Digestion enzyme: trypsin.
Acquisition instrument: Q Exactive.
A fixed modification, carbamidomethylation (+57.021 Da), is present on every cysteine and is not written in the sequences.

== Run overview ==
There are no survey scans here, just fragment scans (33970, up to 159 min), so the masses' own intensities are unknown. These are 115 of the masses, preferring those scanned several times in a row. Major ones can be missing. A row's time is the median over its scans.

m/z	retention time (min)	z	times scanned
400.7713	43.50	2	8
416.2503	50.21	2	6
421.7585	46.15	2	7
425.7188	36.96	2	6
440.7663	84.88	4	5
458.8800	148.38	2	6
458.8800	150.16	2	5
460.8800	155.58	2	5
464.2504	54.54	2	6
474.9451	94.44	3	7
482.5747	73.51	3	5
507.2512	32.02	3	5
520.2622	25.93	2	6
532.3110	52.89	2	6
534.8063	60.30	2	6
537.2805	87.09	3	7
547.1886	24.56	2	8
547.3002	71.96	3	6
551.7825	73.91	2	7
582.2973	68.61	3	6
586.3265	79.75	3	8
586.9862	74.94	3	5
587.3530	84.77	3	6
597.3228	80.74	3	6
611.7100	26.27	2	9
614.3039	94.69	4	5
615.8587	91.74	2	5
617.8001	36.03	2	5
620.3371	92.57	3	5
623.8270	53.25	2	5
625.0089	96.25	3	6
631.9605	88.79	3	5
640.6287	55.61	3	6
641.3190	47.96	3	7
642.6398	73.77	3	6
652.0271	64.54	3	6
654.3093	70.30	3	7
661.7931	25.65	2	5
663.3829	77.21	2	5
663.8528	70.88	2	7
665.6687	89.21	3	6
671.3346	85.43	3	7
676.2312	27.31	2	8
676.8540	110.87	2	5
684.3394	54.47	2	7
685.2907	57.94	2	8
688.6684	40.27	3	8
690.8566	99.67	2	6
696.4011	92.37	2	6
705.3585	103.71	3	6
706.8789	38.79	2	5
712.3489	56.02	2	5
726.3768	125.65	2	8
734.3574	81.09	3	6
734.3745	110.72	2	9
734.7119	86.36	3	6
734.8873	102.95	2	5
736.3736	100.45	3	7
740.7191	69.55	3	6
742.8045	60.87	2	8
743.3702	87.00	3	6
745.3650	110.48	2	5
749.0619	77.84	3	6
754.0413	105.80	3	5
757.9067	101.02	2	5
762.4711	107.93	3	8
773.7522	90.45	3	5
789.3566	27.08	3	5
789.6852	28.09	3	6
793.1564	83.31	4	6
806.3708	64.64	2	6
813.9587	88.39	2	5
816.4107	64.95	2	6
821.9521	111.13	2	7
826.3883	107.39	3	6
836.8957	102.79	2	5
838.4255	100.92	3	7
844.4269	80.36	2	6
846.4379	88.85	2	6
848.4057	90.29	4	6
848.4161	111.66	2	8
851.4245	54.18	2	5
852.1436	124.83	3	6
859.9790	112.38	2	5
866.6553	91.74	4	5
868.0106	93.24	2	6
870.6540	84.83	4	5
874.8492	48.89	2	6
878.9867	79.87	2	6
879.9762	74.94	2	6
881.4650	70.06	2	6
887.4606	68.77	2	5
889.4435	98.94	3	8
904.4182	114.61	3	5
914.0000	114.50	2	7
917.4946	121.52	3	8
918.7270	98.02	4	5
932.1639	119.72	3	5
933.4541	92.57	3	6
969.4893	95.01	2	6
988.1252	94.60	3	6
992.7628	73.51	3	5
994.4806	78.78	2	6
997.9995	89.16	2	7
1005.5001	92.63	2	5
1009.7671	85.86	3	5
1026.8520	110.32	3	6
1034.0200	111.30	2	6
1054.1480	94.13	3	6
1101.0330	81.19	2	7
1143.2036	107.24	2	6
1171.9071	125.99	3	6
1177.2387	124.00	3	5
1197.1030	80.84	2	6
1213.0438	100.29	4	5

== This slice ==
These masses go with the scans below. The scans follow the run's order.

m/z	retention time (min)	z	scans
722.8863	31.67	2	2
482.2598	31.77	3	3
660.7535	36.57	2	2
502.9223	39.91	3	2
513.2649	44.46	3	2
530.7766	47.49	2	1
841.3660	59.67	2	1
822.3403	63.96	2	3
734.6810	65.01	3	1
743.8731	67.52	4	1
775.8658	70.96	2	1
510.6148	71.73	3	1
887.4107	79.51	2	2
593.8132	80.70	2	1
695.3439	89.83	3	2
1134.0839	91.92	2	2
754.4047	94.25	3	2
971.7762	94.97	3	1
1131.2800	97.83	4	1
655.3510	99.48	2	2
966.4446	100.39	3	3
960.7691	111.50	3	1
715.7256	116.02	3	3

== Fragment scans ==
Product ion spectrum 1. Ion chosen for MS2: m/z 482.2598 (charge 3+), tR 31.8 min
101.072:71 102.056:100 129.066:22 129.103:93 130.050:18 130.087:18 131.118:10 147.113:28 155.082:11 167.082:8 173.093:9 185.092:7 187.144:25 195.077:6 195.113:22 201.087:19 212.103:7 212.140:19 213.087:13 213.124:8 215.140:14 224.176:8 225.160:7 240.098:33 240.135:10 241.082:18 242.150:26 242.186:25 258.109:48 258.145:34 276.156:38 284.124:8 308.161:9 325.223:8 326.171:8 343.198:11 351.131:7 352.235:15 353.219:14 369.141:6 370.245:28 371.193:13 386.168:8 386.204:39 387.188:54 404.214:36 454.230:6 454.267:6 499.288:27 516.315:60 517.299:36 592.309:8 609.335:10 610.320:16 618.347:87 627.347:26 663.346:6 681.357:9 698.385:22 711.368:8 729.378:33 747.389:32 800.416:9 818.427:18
Peptide matches:
#1 KLQEQAETLQEK | 0.99
Explained peaks: 101.07: imm. Q, 102.06: imm. E, 129.10: y_1-H2O, 130.09: y_1-NH3, 147.11: y_1, 173.09: internal AE-CO, 187.14: internal TL-CO, 201.09: internal AE, 215.14: internal TL, 224.18: b_2-H2O, 225.16: b_2-NH3, 240.10: internal QE-H2O, 242.15: internal LQ, 242.19: b_2, 258.11: internal QE, 258.15: y_2-H2O, 276.16: y_2, 343.20: internal TLQ, 352.24: b_3-H2O, 353.22: b_3-NH3, 370.25: b_3, 371.19: internal LQE, 386.17: internal QEQ, 386.20: y_3-H2O, 387.19: y_3-NH3, 404.21: y_3, 499.29: b_4, 517.30: y_4, 609.34: b_5-H2O, 610.32: b_5-NH3, 618.35: y_5, 627.35: b_5, 681.36: b_6-NH3, 698.39: b_6, 729.38: y_6-H2O, 747.39: y_6, 800.42: y_7-H2O, 818.43: y_7

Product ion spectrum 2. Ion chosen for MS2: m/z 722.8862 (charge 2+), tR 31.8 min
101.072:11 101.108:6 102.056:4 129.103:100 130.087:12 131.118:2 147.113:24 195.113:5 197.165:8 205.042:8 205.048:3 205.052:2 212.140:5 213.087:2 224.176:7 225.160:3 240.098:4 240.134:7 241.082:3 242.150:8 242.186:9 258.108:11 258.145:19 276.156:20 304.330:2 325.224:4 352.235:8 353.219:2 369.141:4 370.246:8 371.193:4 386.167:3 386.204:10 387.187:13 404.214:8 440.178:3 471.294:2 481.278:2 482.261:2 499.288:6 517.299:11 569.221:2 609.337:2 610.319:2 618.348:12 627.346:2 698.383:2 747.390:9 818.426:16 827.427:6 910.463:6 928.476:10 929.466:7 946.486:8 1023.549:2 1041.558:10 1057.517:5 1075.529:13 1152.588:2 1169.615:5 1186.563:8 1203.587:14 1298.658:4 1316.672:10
The same neutral mass as scan 1, at another charge and at about the same time. Shared peaks include that scan's b_6, y_1, y_2, y_3, y_4, y_5, y_6 and y_7.
Peptide matches:
#1 KLQEQAETLQEK | 0.99
Explained peaks: 101.07: imm. Q, 101.11: a_1, 102.06: imm. E, 129.10: y_1-H2O, 130.09: y_1-NH3, 147.11: y_1, 224.18: b_2-H2O, 225.16: b_2-NH3, 240.10: internal QE-H2O, 242.15: internal LQ, 242.19: b_2, 258.11: internal QE, 258.15: y_2-H2O, 276.16: y_2, 352.24: b_3-H2O, 353.22: b_3-NH3, 370.25: b_3, 371.19: internal LQE, 386.17: internal QEQ, 386.20: y_3-H2O, 387.19: y_3-NH3, 404.21: y_3, 471.29: a_4, 481.28: b_4-H2O, 482.26: b_4-NH3, 499.29: b_4, 517.30: y_4, 609.34: b_5-H2O, 610.32: b_5-NH3, 618.35: y_5, 627.35: b_5, 698.38: b_6, 747.39: y_6, 818.43: y_7, 827.43: b_7, 910.46: b_8-H2O, 928.48: b_8, 929.47: y_8-NH3, 946.49: y_8, 1023.55: b_9-H2O, 1041.56: b_9, 1057.52: y_9-H2O, 1075.53: y_9, 1152.59: b_10-NH3, 1169.62: b_10, 1186.56: y_10-NH3, 1203.59: y_10, 1298.66: b_11, 1316.67: y_11

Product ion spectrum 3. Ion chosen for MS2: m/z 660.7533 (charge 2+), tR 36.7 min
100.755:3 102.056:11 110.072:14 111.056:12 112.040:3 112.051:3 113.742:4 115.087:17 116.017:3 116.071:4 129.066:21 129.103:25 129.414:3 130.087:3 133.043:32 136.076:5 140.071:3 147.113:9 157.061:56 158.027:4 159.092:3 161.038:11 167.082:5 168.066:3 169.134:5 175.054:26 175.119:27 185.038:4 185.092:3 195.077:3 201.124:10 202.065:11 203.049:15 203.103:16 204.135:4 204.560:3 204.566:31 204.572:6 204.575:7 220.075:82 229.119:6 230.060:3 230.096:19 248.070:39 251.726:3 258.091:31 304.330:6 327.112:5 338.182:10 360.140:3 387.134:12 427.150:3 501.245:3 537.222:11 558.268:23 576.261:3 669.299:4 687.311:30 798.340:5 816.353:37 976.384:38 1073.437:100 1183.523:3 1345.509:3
Peptide matches:
#1 CSPCEEGYYR | 0.99
Explained peaks: 102.06: imm. E, 133.04: a_1, 136.08: imm. Y, 167.08: internal SP-H2O, 175.12: y_1, 185.09: internal SP, 220.08: a_2, 230.06: b_2-H2O, 230.10: internal PC-CO, 248.07: b_2, 258.09: internal PC, 327.11: b_3-H2O, 338.18: y_2, 387.13: internal PCE, 501.25: y_3, 537.22: y_8(2+), 558.27: y_4, 669.30: y_5-H2O, 687.31: y_5, 798.34: y_6-H2O, 816.35: y_6, 976.38: y_7, 1073.44: y_8

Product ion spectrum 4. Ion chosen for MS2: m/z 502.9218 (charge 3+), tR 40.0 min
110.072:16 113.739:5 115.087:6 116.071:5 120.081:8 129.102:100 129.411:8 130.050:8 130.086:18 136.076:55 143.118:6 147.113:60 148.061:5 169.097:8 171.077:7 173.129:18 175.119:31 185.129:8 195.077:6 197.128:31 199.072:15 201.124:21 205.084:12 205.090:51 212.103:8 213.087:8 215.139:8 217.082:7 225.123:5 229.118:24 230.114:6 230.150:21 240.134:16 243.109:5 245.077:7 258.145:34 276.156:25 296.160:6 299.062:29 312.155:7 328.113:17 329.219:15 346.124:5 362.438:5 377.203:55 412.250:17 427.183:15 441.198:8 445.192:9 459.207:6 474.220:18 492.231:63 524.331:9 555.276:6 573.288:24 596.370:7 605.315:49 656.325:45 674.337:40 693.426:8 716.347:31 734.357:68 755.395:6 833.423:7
Peptide matches:
#1 TKVDETVEIDTEK | 0.99
Explained peaks: 129.10: y_1-H2O, 130.09: y_1-NH3, 147.11: y_1, 173.13: internal TV-CO, 199.07: internal DT-H2O, 201.12: internal TV, 217.08: internal DT, 229.12: internal VE, 230.15: b_2, 245.08: internal DE, 258.15: y_2-H2O, 276.16: y_2, 328.11: internal DET-H2O, 329.22: b_3, 346.12: internal DET, 377.20: y_3, 445.19: internal VDET, 459.21: internal ETVE, 474.22: y_4-H2O, 492.23: y_4, 555.28: b_5-H2O, 573.29: b_5, 605.32: y_5, 656.33: b_6-H2O, 674.34: b_6, 716.35: y_6-H2O, 734.36: y_6, 755.40: b_7-H2O, 833.42: y_7

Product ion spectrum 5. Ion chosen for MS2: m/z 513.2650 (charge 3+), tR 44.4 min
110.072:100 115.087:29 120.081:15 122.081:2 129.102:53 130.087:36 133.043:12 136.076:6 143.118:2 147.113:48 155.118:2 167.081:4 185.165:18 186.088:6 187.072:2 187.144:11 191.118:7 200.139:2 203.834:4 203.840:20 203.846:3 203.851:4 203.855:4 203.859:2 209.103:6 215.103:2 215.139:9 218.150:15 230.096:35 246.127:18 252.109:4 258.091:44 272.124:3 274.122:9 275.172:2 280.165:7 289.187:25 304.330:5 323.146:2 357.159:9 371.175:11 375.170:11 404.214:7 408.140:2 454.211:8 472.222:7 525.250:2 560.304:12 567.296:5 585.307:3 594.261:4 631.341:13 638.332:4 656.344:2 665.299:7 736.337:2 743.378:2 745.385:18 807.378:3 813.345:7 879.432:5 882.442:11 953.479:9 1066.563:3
Peptide matches:
#1 PCLTIAHNAGVDAAK | 0.99
Explained peaks: 110.07: imm. H, 129.10: y_1-H2O, 130.09: y_1-NH3, 133.04: imm. C(cam), 147.11: y_1, 186.09: internal NA, 187.07: internal DA, 187.14: internal LT-CO, 200.14: y_2-H2O, 209.10: internal AH, 215.10: internal VD, 215.14: internal LT, 218.15: y_2, 230.10: a_2, 246.13: internal CL-CO, 252.11: internal HN, 258.09: b_2, 272.12: internal GVD, 274.12: internal CL, 289.19: y_3, 323.15: internal AHN, 357.16: internal CLT-H2O, 371.18: b_3, 375.17: internal CLT, 404.21: y_4, 454.21: b_4-H2O, 472.22: b_4, 560.30: y_6, 567.30: b_5-H2O, 585.31: b_5, 631.34: y_7, 638.33: b_6-H2O, 656.34: b_6, 745.39: y_8, 882.44: y_9, 953.48: y_10, 1066.56: y_11

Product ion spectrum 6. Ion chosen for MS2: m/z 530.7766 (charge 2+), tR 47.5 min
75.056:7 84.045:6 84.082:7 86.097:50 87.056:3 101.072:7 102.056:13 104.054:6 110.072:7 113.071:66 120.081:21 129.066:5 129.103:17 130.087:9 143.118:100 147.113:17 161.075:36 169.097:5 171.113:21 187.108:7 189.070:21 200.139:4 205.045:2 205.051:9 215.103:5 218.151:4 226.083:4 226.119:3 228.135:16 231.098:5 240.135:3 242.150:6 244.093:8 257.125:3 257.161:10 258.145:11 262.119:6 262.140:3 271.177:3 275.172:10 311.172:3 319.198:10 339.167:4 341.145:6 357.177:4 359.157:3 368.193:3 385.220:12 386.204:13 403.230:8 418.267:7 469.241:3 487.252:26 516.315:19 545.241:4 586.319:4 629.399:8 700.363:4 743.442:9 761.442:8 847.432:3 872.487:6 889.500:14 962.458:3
Peptide matches:
#1 GMENIIQQK | 0.99
Explained peaks: 84.05: imm. E-H2O, 84.08: imm. K-NH3, 86.10: imm. L/I, 87.06: imm. N, 101.07: imm. Q, 102.06: imm. E, 104.05: imm. M, 129.10: y_1-H2O, 130.09: y_1-NH3, 147.11: y_1, 161.08: a_2, 189.07: b_2, 257.16: y_2-H2O, 258.15: y_2-NH3, 275.17: y_2, 339.17: internal ENI-H2O, 357.18: internal ENI, 385.22: y_3-H2O, 386.20: y_3-NH3, 403.23: y_3, 516.32: y_4, 545.24: b_5, 629.40: y_5, 743.44: y_6, 872.49: y_7

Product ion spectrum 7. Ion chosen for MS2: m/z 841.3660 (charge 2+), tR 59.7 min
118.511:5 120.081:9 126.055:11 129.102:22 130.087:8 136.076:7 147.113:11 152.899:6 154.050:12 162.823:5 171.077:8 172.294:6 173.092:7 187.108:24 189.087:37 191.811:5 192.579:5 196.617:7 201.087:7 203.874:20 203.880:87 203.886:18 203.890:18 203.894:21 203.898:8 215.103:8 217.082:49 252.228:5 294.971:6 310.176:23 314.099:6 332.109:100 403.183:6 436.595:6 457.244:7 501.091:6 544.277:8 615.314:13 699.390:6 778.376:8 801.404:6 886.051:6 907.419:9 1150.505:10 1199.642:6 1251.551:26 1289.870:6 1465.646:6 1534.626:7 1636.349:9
Peptide matches:
#1 SEDVTNEEYASFYK | 0.99
Explained peaks: 120.08: imm. F, 129.10: y_1-H2O, 130.09: y_1-NH3, 136.08: imm. Y, 147.11: y_1, 187.11: internal DV-CO, 189.09: a_2, 215.10: internal DV, 217.08: b_2, 310.18: y_2, 314.10: b_3-H2O, 332.11: b_3, 457.24: y_3, 544.28: y_4, 615.31: y_5, 778.38: y_6, 907.42: y_7, 1150.51: y_9, 1251.55: y_10, 1465.65: y_12

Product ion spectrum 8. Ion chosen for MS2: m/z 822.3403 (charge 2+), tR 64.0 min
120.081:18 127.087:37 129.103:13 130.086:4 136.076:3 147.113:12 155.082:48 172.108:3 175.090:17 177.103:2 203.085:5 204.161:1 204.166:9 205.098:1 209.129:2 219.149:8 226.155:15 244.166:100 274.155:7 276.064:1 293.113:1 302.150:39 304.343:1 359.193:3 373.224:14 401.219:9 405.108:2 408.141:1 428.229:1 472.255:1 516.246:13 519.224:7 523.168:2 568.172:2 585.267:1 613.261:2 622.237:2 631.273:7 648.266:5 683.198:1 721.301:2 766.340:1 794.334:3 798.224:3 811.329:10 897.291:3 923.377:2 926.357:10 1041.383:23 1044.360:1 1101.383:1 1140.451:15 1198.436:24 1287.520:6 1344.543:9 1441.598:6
Peptide matches: not identified

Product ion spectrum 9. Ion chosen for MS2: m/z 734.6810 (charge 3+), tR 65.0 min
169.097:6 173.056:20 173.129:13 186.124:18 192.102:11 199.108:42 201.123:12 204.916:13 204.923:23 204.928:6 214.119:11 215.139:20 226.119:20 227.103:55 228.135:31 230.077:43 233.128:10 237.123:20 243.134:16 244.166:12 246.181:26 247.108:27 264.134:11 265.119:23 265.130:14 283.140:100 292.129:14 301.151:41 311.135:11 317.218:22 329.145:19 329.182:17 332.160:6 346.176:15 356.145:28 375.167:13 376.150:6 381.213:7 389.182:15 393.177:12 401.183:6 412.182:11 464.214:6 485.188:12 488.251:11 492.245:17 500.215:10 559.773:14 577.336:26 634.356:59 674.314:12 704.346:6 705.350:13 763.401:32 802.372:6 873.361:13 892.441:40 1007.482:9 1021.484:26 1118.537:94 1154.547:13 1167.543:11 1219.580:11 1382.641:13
Peptide matches:
#1 GDGVYTVQYTPEEEGPYAVK | 0.99
Explained peaks: 173.06: b_2, 230.08: b_3, 246.18: y_2, 301.15: a_4, 311.14: b_4-H2O, 317.22: y_3, 329.15: b_4, 329.18: internal TVQ, 332.16: internal PYA, 356.15: internal PEE, 375.17: internal QYT-H2O, 389.18: internal GPYA, 393.18: internal QYT, 485.19: internal PEEE, 492.25: internal YTVQ, 559.77: y_10(2+), 577.34: y_5, 634.36: y_6, 674.31: b_7-H2O, 763.40: y_7, 802.37: b_8-H2O, 892.44: y_8, 1021.48: y_9, 1118.54: y_10, 1219.58: y_11, 1382.64: y_12

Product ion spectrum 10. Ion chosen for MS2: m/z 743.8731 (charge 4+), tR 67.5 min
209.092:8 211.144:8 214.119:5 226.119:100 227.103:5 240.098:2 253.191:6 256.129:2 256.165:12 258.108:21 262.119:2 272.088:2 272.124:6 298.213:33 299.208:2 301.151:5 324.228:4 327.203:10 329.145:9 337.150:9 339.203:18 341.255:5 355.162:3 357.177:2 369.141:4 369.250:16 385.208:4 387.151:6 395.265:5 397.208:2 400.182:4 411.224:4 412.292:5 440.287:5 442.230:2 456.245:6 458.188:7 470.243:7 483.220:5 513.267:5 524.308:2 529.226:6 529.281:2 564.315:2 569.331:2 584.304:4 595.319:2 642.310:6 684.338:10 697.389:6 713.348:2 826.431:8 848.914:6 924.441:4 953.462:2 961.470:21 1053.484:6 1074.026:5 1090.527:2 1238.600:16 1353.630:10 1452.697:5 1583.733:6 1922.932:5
Peptide matches:
#1 ALLAAEGAEPQPQIMVDGKEEAERYEK | 0.99
Explained peaks: 240.10: internal AEG-H2O, 256.17: internal LAA, 258.11: internal AEG, 272.12: internal AAE, 298.21: b_3, 301.15: internal DGK, 329.15: internal AAEG, 337.15: internal EPQ-H2O, 339.20: internal PQI, 341.26: a_4, 355.16: internal EPQ, 369.25: b_4, 385.21: internal LAAE, 387.15: internal EGAE, 412.29: a_5, 440.29: b_5, 470.24: internal PQIM, 564.32: internal PQPQI, 569.33: b_6, 595.32: y_4, 684.34: internal PQIMVD, 697.39: b_8, 826.43: b_9, 848.91: y_14(2+), 924.44: y_7, 961.47: y_16(2+), 1053.48: y_8, 1074.03: y_18(2+), 1238.60: y_10, 1353.63: y_11, 1452.70: y_12, 1583.73: y_13

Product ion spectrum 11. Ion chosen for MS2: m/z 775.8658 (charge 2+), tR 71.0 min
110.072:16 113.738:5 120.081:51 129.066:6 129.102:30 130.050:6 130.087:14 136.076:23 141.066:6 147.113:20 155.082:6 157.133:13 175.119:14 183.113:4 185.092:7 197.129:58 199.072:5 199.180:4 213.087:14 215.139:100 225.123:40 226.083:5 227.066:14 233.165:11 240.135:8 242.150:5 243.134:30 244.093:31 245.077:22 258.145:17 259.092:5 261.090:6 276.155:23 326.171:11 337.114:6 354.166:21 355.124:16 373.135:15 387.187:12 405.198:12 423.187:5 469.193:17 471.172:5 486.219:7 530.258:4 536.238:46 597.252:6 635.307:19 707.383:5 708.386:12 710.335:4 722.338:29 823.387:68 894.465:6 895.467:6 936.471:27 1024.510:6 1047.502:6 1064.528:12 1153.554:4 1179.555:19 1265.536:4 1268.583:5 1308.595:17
Peptide matches:
#1 ELEDQLTSVMEEK | 0.99
Explained peaks: 129.10: y_1-H2O, 130.09: y_1-NH3, 147.11: y_1, 215.14: a_2, 225.12: b_2-H2O, 227.07: internal ED-H2O, 242.15: internal QL, 243.13: b_2, 244.09: internal DQ, 245.08: internal ED, 258.15: y_2-H2O, 259.09: internal EE, 261.09: internal ME, 276.16: y_2, 354.17: b_3-H2O, 355.12: internal EDQ-H2O, 373.14: internal EDQ, 387.19: y_3-H2O, 405.20: y_3, 469.19: b_4-H2O, 486.22: internal LEDQ, 536.24: y_4, 597.25: b_5-H2O, 635.31: y_5, 710.34: b_6-H2O, 722.34: y_6, 823.39: y_7, 936.47: y_8, 1047.50: y_9-NH3, 1064.53: y_9, 1179.56: y_10, 1308.60: y_11

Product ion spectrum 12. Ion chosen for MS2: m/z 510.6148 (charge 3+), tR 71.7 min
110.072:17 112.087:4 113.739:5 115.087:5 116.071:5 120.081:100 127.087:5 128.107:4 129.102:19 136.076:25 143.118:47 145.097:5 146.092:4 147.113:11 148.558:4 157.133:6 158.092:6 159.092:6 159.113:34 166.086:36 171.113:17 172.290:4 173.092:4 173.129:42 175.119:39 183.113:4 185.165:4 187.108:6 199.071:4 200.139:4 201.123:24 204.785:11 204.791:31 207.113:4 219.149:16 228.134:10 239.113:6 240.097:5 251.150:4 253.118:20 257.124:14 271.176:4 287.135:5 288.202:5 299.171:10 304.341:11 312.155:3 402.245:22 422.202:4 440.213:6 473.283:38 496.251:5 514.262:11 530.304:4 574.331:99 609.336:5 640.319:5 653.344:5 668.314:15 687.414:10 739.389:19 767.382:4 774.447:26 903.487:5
Peptide matches:
#1 AVQQSLESITANIR | 0.99
Explained peaks: 112.09: imm. R-NH3, 143.12: a_2, 158.09: y_1-NH3, 171.11: b_2, 175.12: y_1, 271.18: a_3, 287.14: internal TAN, 288.20: y_2, 299.17: b_3, 402.25: y_3, 473.28: y_4, 496.25: b_5-H2O, 514.26: b_5, 574.33: y_5, 609.34: b_6-H2O, 687.41: y_6, 774.45: y_7, 903.49: y_8

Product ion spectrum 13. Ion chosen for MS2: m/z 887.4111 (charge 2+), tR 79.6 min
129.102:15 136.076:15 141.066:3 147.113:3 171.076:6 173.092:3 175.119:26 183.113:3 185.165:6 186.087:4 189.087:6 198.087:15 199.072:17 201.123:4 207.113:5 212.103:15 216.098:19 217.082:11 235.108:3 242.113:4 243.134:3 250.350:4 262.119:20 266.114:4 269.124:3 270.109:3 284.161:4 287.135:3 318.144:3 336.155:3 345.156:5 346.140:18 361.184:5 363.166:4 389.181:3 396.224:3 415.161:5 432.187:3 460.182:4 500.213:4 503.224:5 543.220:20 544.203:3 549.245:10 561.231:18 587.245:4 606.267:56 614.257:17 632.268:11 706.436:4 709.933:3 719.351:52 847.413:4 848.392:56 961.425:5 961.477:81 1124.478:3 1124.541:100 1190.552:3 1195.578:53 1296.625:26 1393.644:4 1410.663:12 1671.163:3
Peptide matches:
#1 ESFNTAYLELGGMGER | 0.99
Explained peaks: 136.08: imm. Y, 173.09: internal TA, 175.12: y_1, 189.09: a_2, 198.09: internal NT-H2O, 199.07: b_2-H2O, 207.11: internal SF-CO, 216.10: internal NT, 217.08: b_2, 235.11: internal SF, 243.13: internal LE, 262.12: internal FN, 287.14: y_2-NH3, 336.16: a_3, 345.16: internal FNT-H2O, 346.14: b_3-H2O, 361.18: y_3, 363.17: internal FNT, 460.18: b_4-H2O, 549.25: y_5, 561.23: b_5-H2O, 606.27: y_6, 632.27: b_6-H2O, 719.35: y_7, 848.39: y_8, 961.48: y_9, 1124.54: y_10, 1195.58: y_11, 1296.63: y_12, 1393.64: y_13-NH3, 1410.66: y_13

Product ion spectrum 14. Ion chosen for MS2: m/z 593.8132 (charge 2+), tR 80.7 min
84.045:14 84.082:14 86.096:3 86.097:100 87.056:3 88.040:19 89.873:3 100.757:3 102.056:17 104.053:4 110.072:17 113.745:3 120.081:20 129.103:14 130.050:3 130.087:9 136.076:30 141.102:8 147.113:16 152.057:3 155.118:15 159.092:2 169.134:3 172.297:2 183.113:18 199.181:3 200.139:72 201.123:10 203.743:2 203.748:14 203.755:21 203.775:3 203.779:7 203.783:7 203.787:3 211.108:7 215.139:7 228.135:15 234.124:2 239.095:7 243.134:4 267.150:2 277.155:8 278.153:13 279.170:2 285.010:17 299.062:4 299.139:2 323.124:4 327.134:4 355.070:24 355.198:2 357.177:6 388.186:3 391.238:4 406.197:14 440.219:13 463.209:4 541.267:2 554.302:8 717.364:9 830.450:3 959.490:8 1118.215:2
Peptide matches:
#1 NLELYYIMK | 0.99
Explained peaks: 84.05: imm. E-H2O, 84.08: imm. K-NH3, 86.10: imm. L/I, 87.06: a_1, 102.06: imm. E, 104.05: imm. M, 129.10: y_1-H2O, 130.09: y_1-NH3, 136.08: imm. Y, 147.11: y_1, 200.14: a_2, 211.11: b_2-NH3, 228.14: b_2, 278.15: y_2, 357.18: b_3, 388.19: internal ELY-H2O, 391.24: y_3, 406.20: internal ELY, 440.22: internal LYY, 554.30: y_4, 717.36: y_5, 830.45: y_6, 959.49: y_7

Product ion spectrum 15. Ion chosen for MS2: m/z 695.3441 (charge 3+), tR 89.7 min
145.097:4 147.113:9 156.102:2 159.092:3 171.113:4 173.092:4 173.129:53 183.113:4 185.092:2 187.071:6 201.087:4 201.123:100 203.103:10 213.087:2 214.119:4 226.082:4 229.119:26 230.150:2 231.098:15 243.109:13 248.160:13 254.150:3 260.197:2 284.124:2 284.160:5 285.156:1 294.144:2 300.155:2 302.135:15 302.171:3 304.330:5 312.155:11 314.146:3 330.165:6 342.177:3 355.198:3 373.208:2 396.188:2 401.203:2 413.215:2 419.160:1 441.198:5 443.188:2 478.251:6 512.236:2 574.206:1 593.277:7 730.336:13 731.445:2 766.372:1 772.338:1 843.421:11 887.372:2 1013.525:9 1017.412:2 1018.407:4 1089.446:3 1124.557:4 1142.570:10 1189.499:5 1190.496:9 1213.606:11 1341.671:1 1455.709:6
Peptide matches:
#1 DLTEAVNQAEGIIHDTETK | 0.99
Explained peaks: 147.11: y_1, 171.11: internal AV, 173.09: internal EA-CO, 187.07: internal EG, 201.09: internal EA, 201.12: a_2, 203.10: internal TE-CO, 213.09: internal TE-H2O, 214.12: internal VN, 229.12: b_2, 230.15: y_2-H2O, 231.10: internal TE, 243.11: internal NQ, 248.16: y_2, 284.12: internal TEA-H2O, 285.16: internal AVN, 300.16: internal EAV, 302.14: internal TEA, 302.17: a_3, 312.16: b_3-H2O, 314.15: internal NQA, 330.17: b_3, 342.18: internal VNQ, 401.20: internal TEAV, 413.22: internal AVNQ, 441.20: b_4-H2O, 443.19: internal NQAE, 478.25: y_4, 512.24: b_5-H2O, 593.28: y_5, 730.34: y_6, 843.42: y_7, 1013.53: y_9, 1124.56: y_10-H2O, 1142.57: y_10, 1213.61: y_11, 1341.67: y_12, 1455.71: y_13

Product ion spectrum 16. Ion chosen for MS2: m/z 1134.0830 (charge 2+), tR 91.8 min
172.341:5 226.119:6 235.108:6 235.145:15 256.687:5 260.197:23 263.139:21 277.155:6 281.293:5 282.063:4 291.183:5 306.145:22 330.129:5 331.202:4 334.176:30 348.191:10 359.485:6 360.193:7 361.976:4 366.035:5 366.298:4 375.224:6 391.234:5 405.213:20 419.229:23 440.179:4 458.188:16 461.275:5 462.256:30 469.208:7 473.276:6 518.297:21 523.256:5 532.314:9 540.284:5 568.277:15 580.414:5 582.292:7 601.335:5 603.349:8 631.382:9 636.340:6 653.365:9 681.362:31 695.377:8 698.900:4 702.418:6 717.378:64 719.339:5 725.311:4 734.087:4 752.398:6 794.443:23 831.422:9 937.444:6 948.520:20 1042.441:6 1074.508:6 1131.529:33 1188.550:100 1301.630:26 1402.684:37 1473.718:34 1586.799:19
Peptide matches:
#1 YVAAYLLATLGGNENPSASDIK | 0.99
Explained peaks: 235.11: internal AY, 235.15: a_2, 260.20: y_2, 263.14: b_2, 277.16: internal YL, 306.15: internal AAY, 334.18: b_3, 348.19: internal AYL, 375.22: y_3, 405.21: b_4, 419.23: internal AAYL, 458.19: internal PSASD, 461.28: internal AYLL, 462.26: y_4, 540.28: a_5, 568.28: b_5, 653.37: a_6, 681.36: b_6, 717.38: y_7, 794.44: b_7, 831.42: y_8, 948.52: b_9-H2O, 1074.51: y_10, 1131.53: y_11, 1188.55: y_12, 1301.63: y_13, 1402.68: y_14, 1473.72: y_15, 1586.80: y_16

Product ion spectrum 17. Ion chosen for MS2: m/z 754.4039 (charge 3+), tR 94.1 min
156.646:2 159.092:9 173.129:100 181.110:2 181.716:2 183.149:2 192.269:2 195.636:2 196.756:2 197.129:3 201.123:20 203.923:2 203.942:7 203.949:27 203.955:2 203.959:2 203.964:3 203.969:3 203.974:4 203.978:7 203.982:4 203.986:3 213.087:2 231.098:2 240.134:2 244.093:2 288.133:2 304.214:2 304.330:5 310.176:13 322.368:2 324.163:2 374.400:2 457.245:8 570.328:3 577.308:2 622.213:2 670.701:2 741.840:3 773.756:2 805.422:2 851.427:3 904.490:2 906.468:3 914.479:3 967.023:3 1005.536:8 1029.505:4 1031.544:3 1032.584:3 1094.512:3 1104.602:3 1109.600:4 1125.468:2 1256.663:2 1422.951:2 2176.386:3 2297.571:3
Peptide matches:
#1 SIETFTRAVVKDGTWIFYK | 0.99
Explained peaks: 159.09: imm. W, 173.13: a_2, 201.12: b_2, 213.09: internal ET-H2O, 231.10: internal ET, 288.13: internal TW, 310.18: y_2, 457.25: y_3, 570.33: y_4, 906.47: b_8, 914.48: y_7, 1005.54: b_9, 1029.51: y_8, 1104.60: b_10, 1256.66: y_10

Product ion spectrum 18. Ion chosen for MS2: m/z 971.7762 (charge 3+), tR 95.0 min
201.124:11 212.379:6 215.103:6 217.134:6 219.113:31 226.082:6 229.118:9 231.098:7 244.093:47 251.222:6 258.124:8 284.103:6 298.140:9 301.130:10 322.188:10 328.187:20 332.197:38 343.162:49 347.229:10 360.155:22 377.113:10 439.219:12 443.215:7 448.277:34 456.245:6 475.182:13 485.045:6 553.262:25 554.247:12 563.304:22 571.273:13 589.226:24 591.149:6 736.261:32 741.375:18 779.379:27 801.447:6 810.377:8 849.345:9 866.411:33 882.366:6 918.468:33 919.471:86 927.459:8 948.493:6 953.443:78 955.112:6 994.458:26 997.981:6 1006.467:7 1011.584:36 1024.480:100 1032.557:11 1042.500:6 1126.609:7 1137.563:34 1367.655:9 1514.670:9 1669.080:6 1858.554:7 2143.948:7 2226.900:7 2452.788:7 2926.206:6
Peptide matches:
#1 QDVLDVAWNPFDDNM[+15.9949]IASSSEDTTVK | 0.99
Explained peaks: 201.12: internal TV, 215.10: internal DV, 226.08: b_2-H2O, 229.12: internal LD, 244.09: b_2, 258.12: internal AW, 301.13: internal WN, 328.19: internal DVL, 343.16: b_3, 347.23: y_3, 360.16: internal PFD, 377.11: internal DNM[+15.9949], 439.22: b_4-NH3, 443.22: internal DVLD, 448.28: y_4, 456.25: b_4, 475.18: internal PFDD, 553.26: b_5-H2O, 554.25: b_5-NH3, 563.30: y_5, 571.27: b_5, 589.23: internal PFDDN, 736.26: internal PFDDNM[+15.9949], 741.38: b_7, 779.38: y_7, 866.41: y_8, 927.46: b_8, 953.44: y_9, 1006.47: y_10-H2O, 1024.48: y_10, 1137.56: y_11

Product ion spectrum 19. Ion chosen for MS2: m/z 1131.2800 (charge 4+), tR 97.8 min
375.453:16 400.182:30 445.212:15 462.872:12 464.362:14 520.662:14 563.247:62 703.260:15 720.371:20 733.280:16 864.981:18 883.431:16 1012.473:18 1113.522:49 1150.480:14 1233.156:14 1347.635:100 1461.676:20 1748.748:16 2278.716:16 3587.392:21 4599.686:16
Peptide matches:
#1 DVANYKPQMDELEVVHQDVQEAMIFENPHTEYTMEALR with an M+2 precursor | 0.60
Explained peaks: 400.18: b_4, 445.21: internal EAMI, 563.25: b_5, 720.37: y_6, 883.43: y_7, 1012.47: y_8, 1113.52: y_9, 1347.64: y_11, 1461.68: y_12

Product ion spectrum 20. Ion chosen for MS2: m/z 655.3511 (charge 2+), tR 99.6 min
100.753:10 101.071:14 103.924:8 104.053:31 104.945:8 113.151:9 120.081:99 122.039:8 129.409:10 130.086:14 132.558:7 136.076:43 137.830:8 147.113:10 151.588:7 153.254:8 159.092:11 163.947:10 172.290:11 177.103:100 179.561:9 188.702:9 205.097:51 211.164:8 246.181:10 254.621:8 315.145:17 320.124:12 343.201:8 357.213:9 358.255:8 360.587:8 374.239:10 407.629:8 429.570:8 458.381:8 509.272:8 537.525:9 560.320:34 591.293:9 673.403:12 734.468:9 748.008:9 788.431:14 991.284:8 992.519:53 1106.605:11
Peptide matches:
#1 GFIGFDLWQVK | 0.99
Explained peaks: 101.07: imm. Q, 120.08: imm. F, 130.09: y_1-NH3, 147.11: y_1, 159.09: imm. W, 177.10: a_2, 205.10: b_2, 246.18: y_2, 315.15: internal WQ, 320.12: internal GFD, 357.21: y_3-NH3, 374.24: y_3, 560.32: y_4, 673.40: y_5, 788.43: y_6, 992.52: y_8

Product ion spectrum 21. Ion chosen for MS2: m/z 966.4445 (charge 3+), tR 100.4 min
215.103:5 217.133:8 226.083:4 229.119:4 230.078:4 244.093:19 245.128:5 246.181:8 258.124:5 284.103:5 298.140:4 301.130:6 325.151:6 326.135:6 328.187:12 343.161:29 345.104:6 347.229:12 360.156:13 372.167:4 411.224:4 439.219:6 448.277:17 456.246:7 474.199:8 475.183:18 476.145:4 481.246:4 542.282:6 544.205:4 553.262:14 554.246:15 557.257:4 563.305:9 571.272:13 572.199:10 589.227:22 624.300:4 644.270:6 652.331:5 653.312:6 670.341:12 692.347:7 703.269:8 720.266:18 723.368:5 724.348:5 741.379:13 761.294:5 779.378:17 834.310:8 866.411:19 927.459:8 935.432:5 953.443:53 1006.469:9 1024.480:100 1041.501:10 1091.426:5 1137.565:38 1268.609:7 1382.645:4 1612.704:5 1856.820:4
Compared with scan 18, this peptide measures about 16.00 Da lighter. Recurring here: scan 18's y_3, y_4, y_5, y_7, y_8, y_9, y_10 and y_11.
Peptide matches:
#1 QDVLDVAWNPFDDNMIASSSEDTTVK | 0.99
Explained peaks: 215.10: internal DV, 217.13: internal PF-CO, 226.08: b_2-H2O, 229.12: internal LD, 230.08: internal DN, 244.09: b_2, 245.13: internal PF, 246.18: y_2, 258.12: internal AW, 301.13: internal WN, 325.15: b_3-H2O, 326.14: b_3-NH3, 328.19: internal DVL, 343.16: b_3, 345.10: internal DDN, 347.23: y_3, 360.16: internal PFD, 372.17: internal AWN, 439.22: b_4-NH3, 448.28: y_4, 456.25: b_4, 474.20: internal NPFD, 475.18: internal PFDD, 476.15: internal DDNM, 553.26: b_5-H2O, 554.25: b_5-NH3, 563.31: y_5, 571.27: b_5, 589.23: internal PFDDN, 652.33: b_6-H2O, 653.31: b_6-NH3, 670.34: b_6, 692.35: y_6, 720.27: internal PFDDNM, 723.37: b_7-H2O, 724.35: b_7-NH3, 741.38: b_7, 779.38: y_7, 866.41: y_8, 927.46: b_8, 935.43: y_9-H2O, 953.44: y_9, 1006.47: y_10-H2O, 1024.48: y_10, 1041.50: b_9, 1137.57: y_11, 1268.61: y_12, 1382.65: y_13, 1612.70: y_15, 1856.82: y_17

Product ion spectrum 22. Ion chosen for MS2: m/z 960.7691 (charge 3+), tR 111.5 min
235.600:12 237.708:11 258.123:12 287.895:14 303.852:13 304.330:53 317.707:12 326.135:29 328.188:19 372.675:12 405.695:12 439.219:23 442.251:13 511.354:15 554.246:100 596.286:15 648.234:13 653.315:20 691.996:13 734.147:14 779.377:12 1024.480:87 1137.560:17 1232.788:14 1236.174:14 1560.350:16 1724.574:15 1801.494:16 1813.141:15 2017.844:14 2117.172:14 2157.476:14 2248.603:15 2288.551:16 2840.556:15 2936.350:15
Against scan 21, the neutral mass is about 17.03 Da lighter. The peaks in common include that scan's y_7 and y_11. Shifted by that mass: that scan's b_3 to 326.14, b_4 to 439.22, b_5 to 554.25, b_6 to 653.32, b_9 to 1024.48.
Peptide matches:
#1 [-17.0265]-QDVLDVAWNPFDDNMIASSSEDTTVK | 0.90
Explained peaks: 326.14: b_3, 328.19: internal DVL, 439.22: b_4, 554.25: b_5, 653.32: b_6, 779.38: y_7, 1024.48: b_9, 1137.56: y_11

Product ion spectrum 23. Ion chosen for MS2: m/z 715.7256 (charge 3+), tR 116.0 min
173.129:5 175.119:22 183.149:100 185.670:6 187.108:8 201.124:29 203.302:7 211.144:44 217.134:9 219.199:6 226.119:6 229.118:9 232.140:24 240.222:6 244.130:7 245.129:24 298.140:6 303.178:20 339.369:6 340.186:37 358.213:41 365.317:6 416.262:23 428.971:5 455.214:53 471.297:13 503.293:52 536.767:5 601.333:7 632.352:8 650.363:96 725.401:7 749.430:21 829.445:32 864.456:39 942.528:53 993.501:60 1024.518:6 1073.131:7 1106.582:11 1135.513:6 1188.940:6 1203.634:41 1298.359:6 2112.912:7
Peptide matches:
#1 DLDKPFLLPIEDVFSIAGR | 0.99
Explained peaks: 175.12: y_1, 183.15: internal LP-CO, 201.12: a_2, 211.14: internal LP, 217.13: internal PF-CO, 229.12: b_2, 232.14: y_2, 244.13: internal DK, 245.13: internal PF, 303.18: y_3, 340.19: internal PIE, 358.21: internal PFL, 416.26: y_4, 455.21: b_4-NH3, 471.30: internal PFLL, 503.29: y_5, 632.35: y_6-H2O, 650.36: y_6, 749.43: y_7, 829.45: b_7, 864.46: y_8, 942.53: b_8, 993.50: y_9, 1106.58: y_10, 1203.63: y_11

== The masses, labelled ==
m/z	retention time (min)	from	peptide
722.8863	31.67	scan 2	KLQEQAETLQEK
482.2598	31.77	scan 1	KLQEQAETLQEK
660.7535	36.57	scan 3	CSPCEEGYYR
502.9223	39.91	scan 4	TKVDETVEIDTEK
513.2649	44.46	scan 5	PCLTIAHNAGVDAAK
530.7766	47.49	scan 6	GMENIIQQK
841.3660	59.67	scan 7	SEDVTNEEYASFYK
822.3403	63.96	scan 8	unknown
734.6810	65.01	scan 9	GDGVYTVQYTPEEEGPYAVK
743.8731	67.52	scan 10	ALLAAEGAEPQPQIMVDGKEEAERYEK
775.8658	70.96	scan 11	ELEDQLTSVMEEK
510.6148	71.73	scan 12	AVQQSLESITANIR
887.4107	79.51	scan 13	ESFNTAYLELGGMGER
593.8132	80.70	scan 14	NLELYYIMK
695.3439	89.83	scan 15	DLTEAVNQAEGIIHDTETK
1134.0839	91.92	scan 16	YVAAYLLATLGGNENPSASDIK
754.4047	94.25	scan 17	SIETFTRAVVKDGTWIFYK
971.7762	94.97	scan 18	QDVLDVAWNPFDDNM[+15.9949]IASSSEDTTVK
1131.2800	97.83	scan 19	DVANYKPQMDELEVVHQDVQEAMIFENPHTEYTMEALR with an M+2 precursor (uncertain)
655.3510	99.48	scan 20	GFIGFDLWQVK
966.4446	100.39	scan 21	QDVLDVAWNPFDDNMIASSSEDTTVK
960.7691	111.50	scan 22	[-17.0265]-QDVLDVAWNPFDDNMIASSSEDTTVK
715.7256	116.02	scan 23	DLDKPFLLPIEDVFSIAGR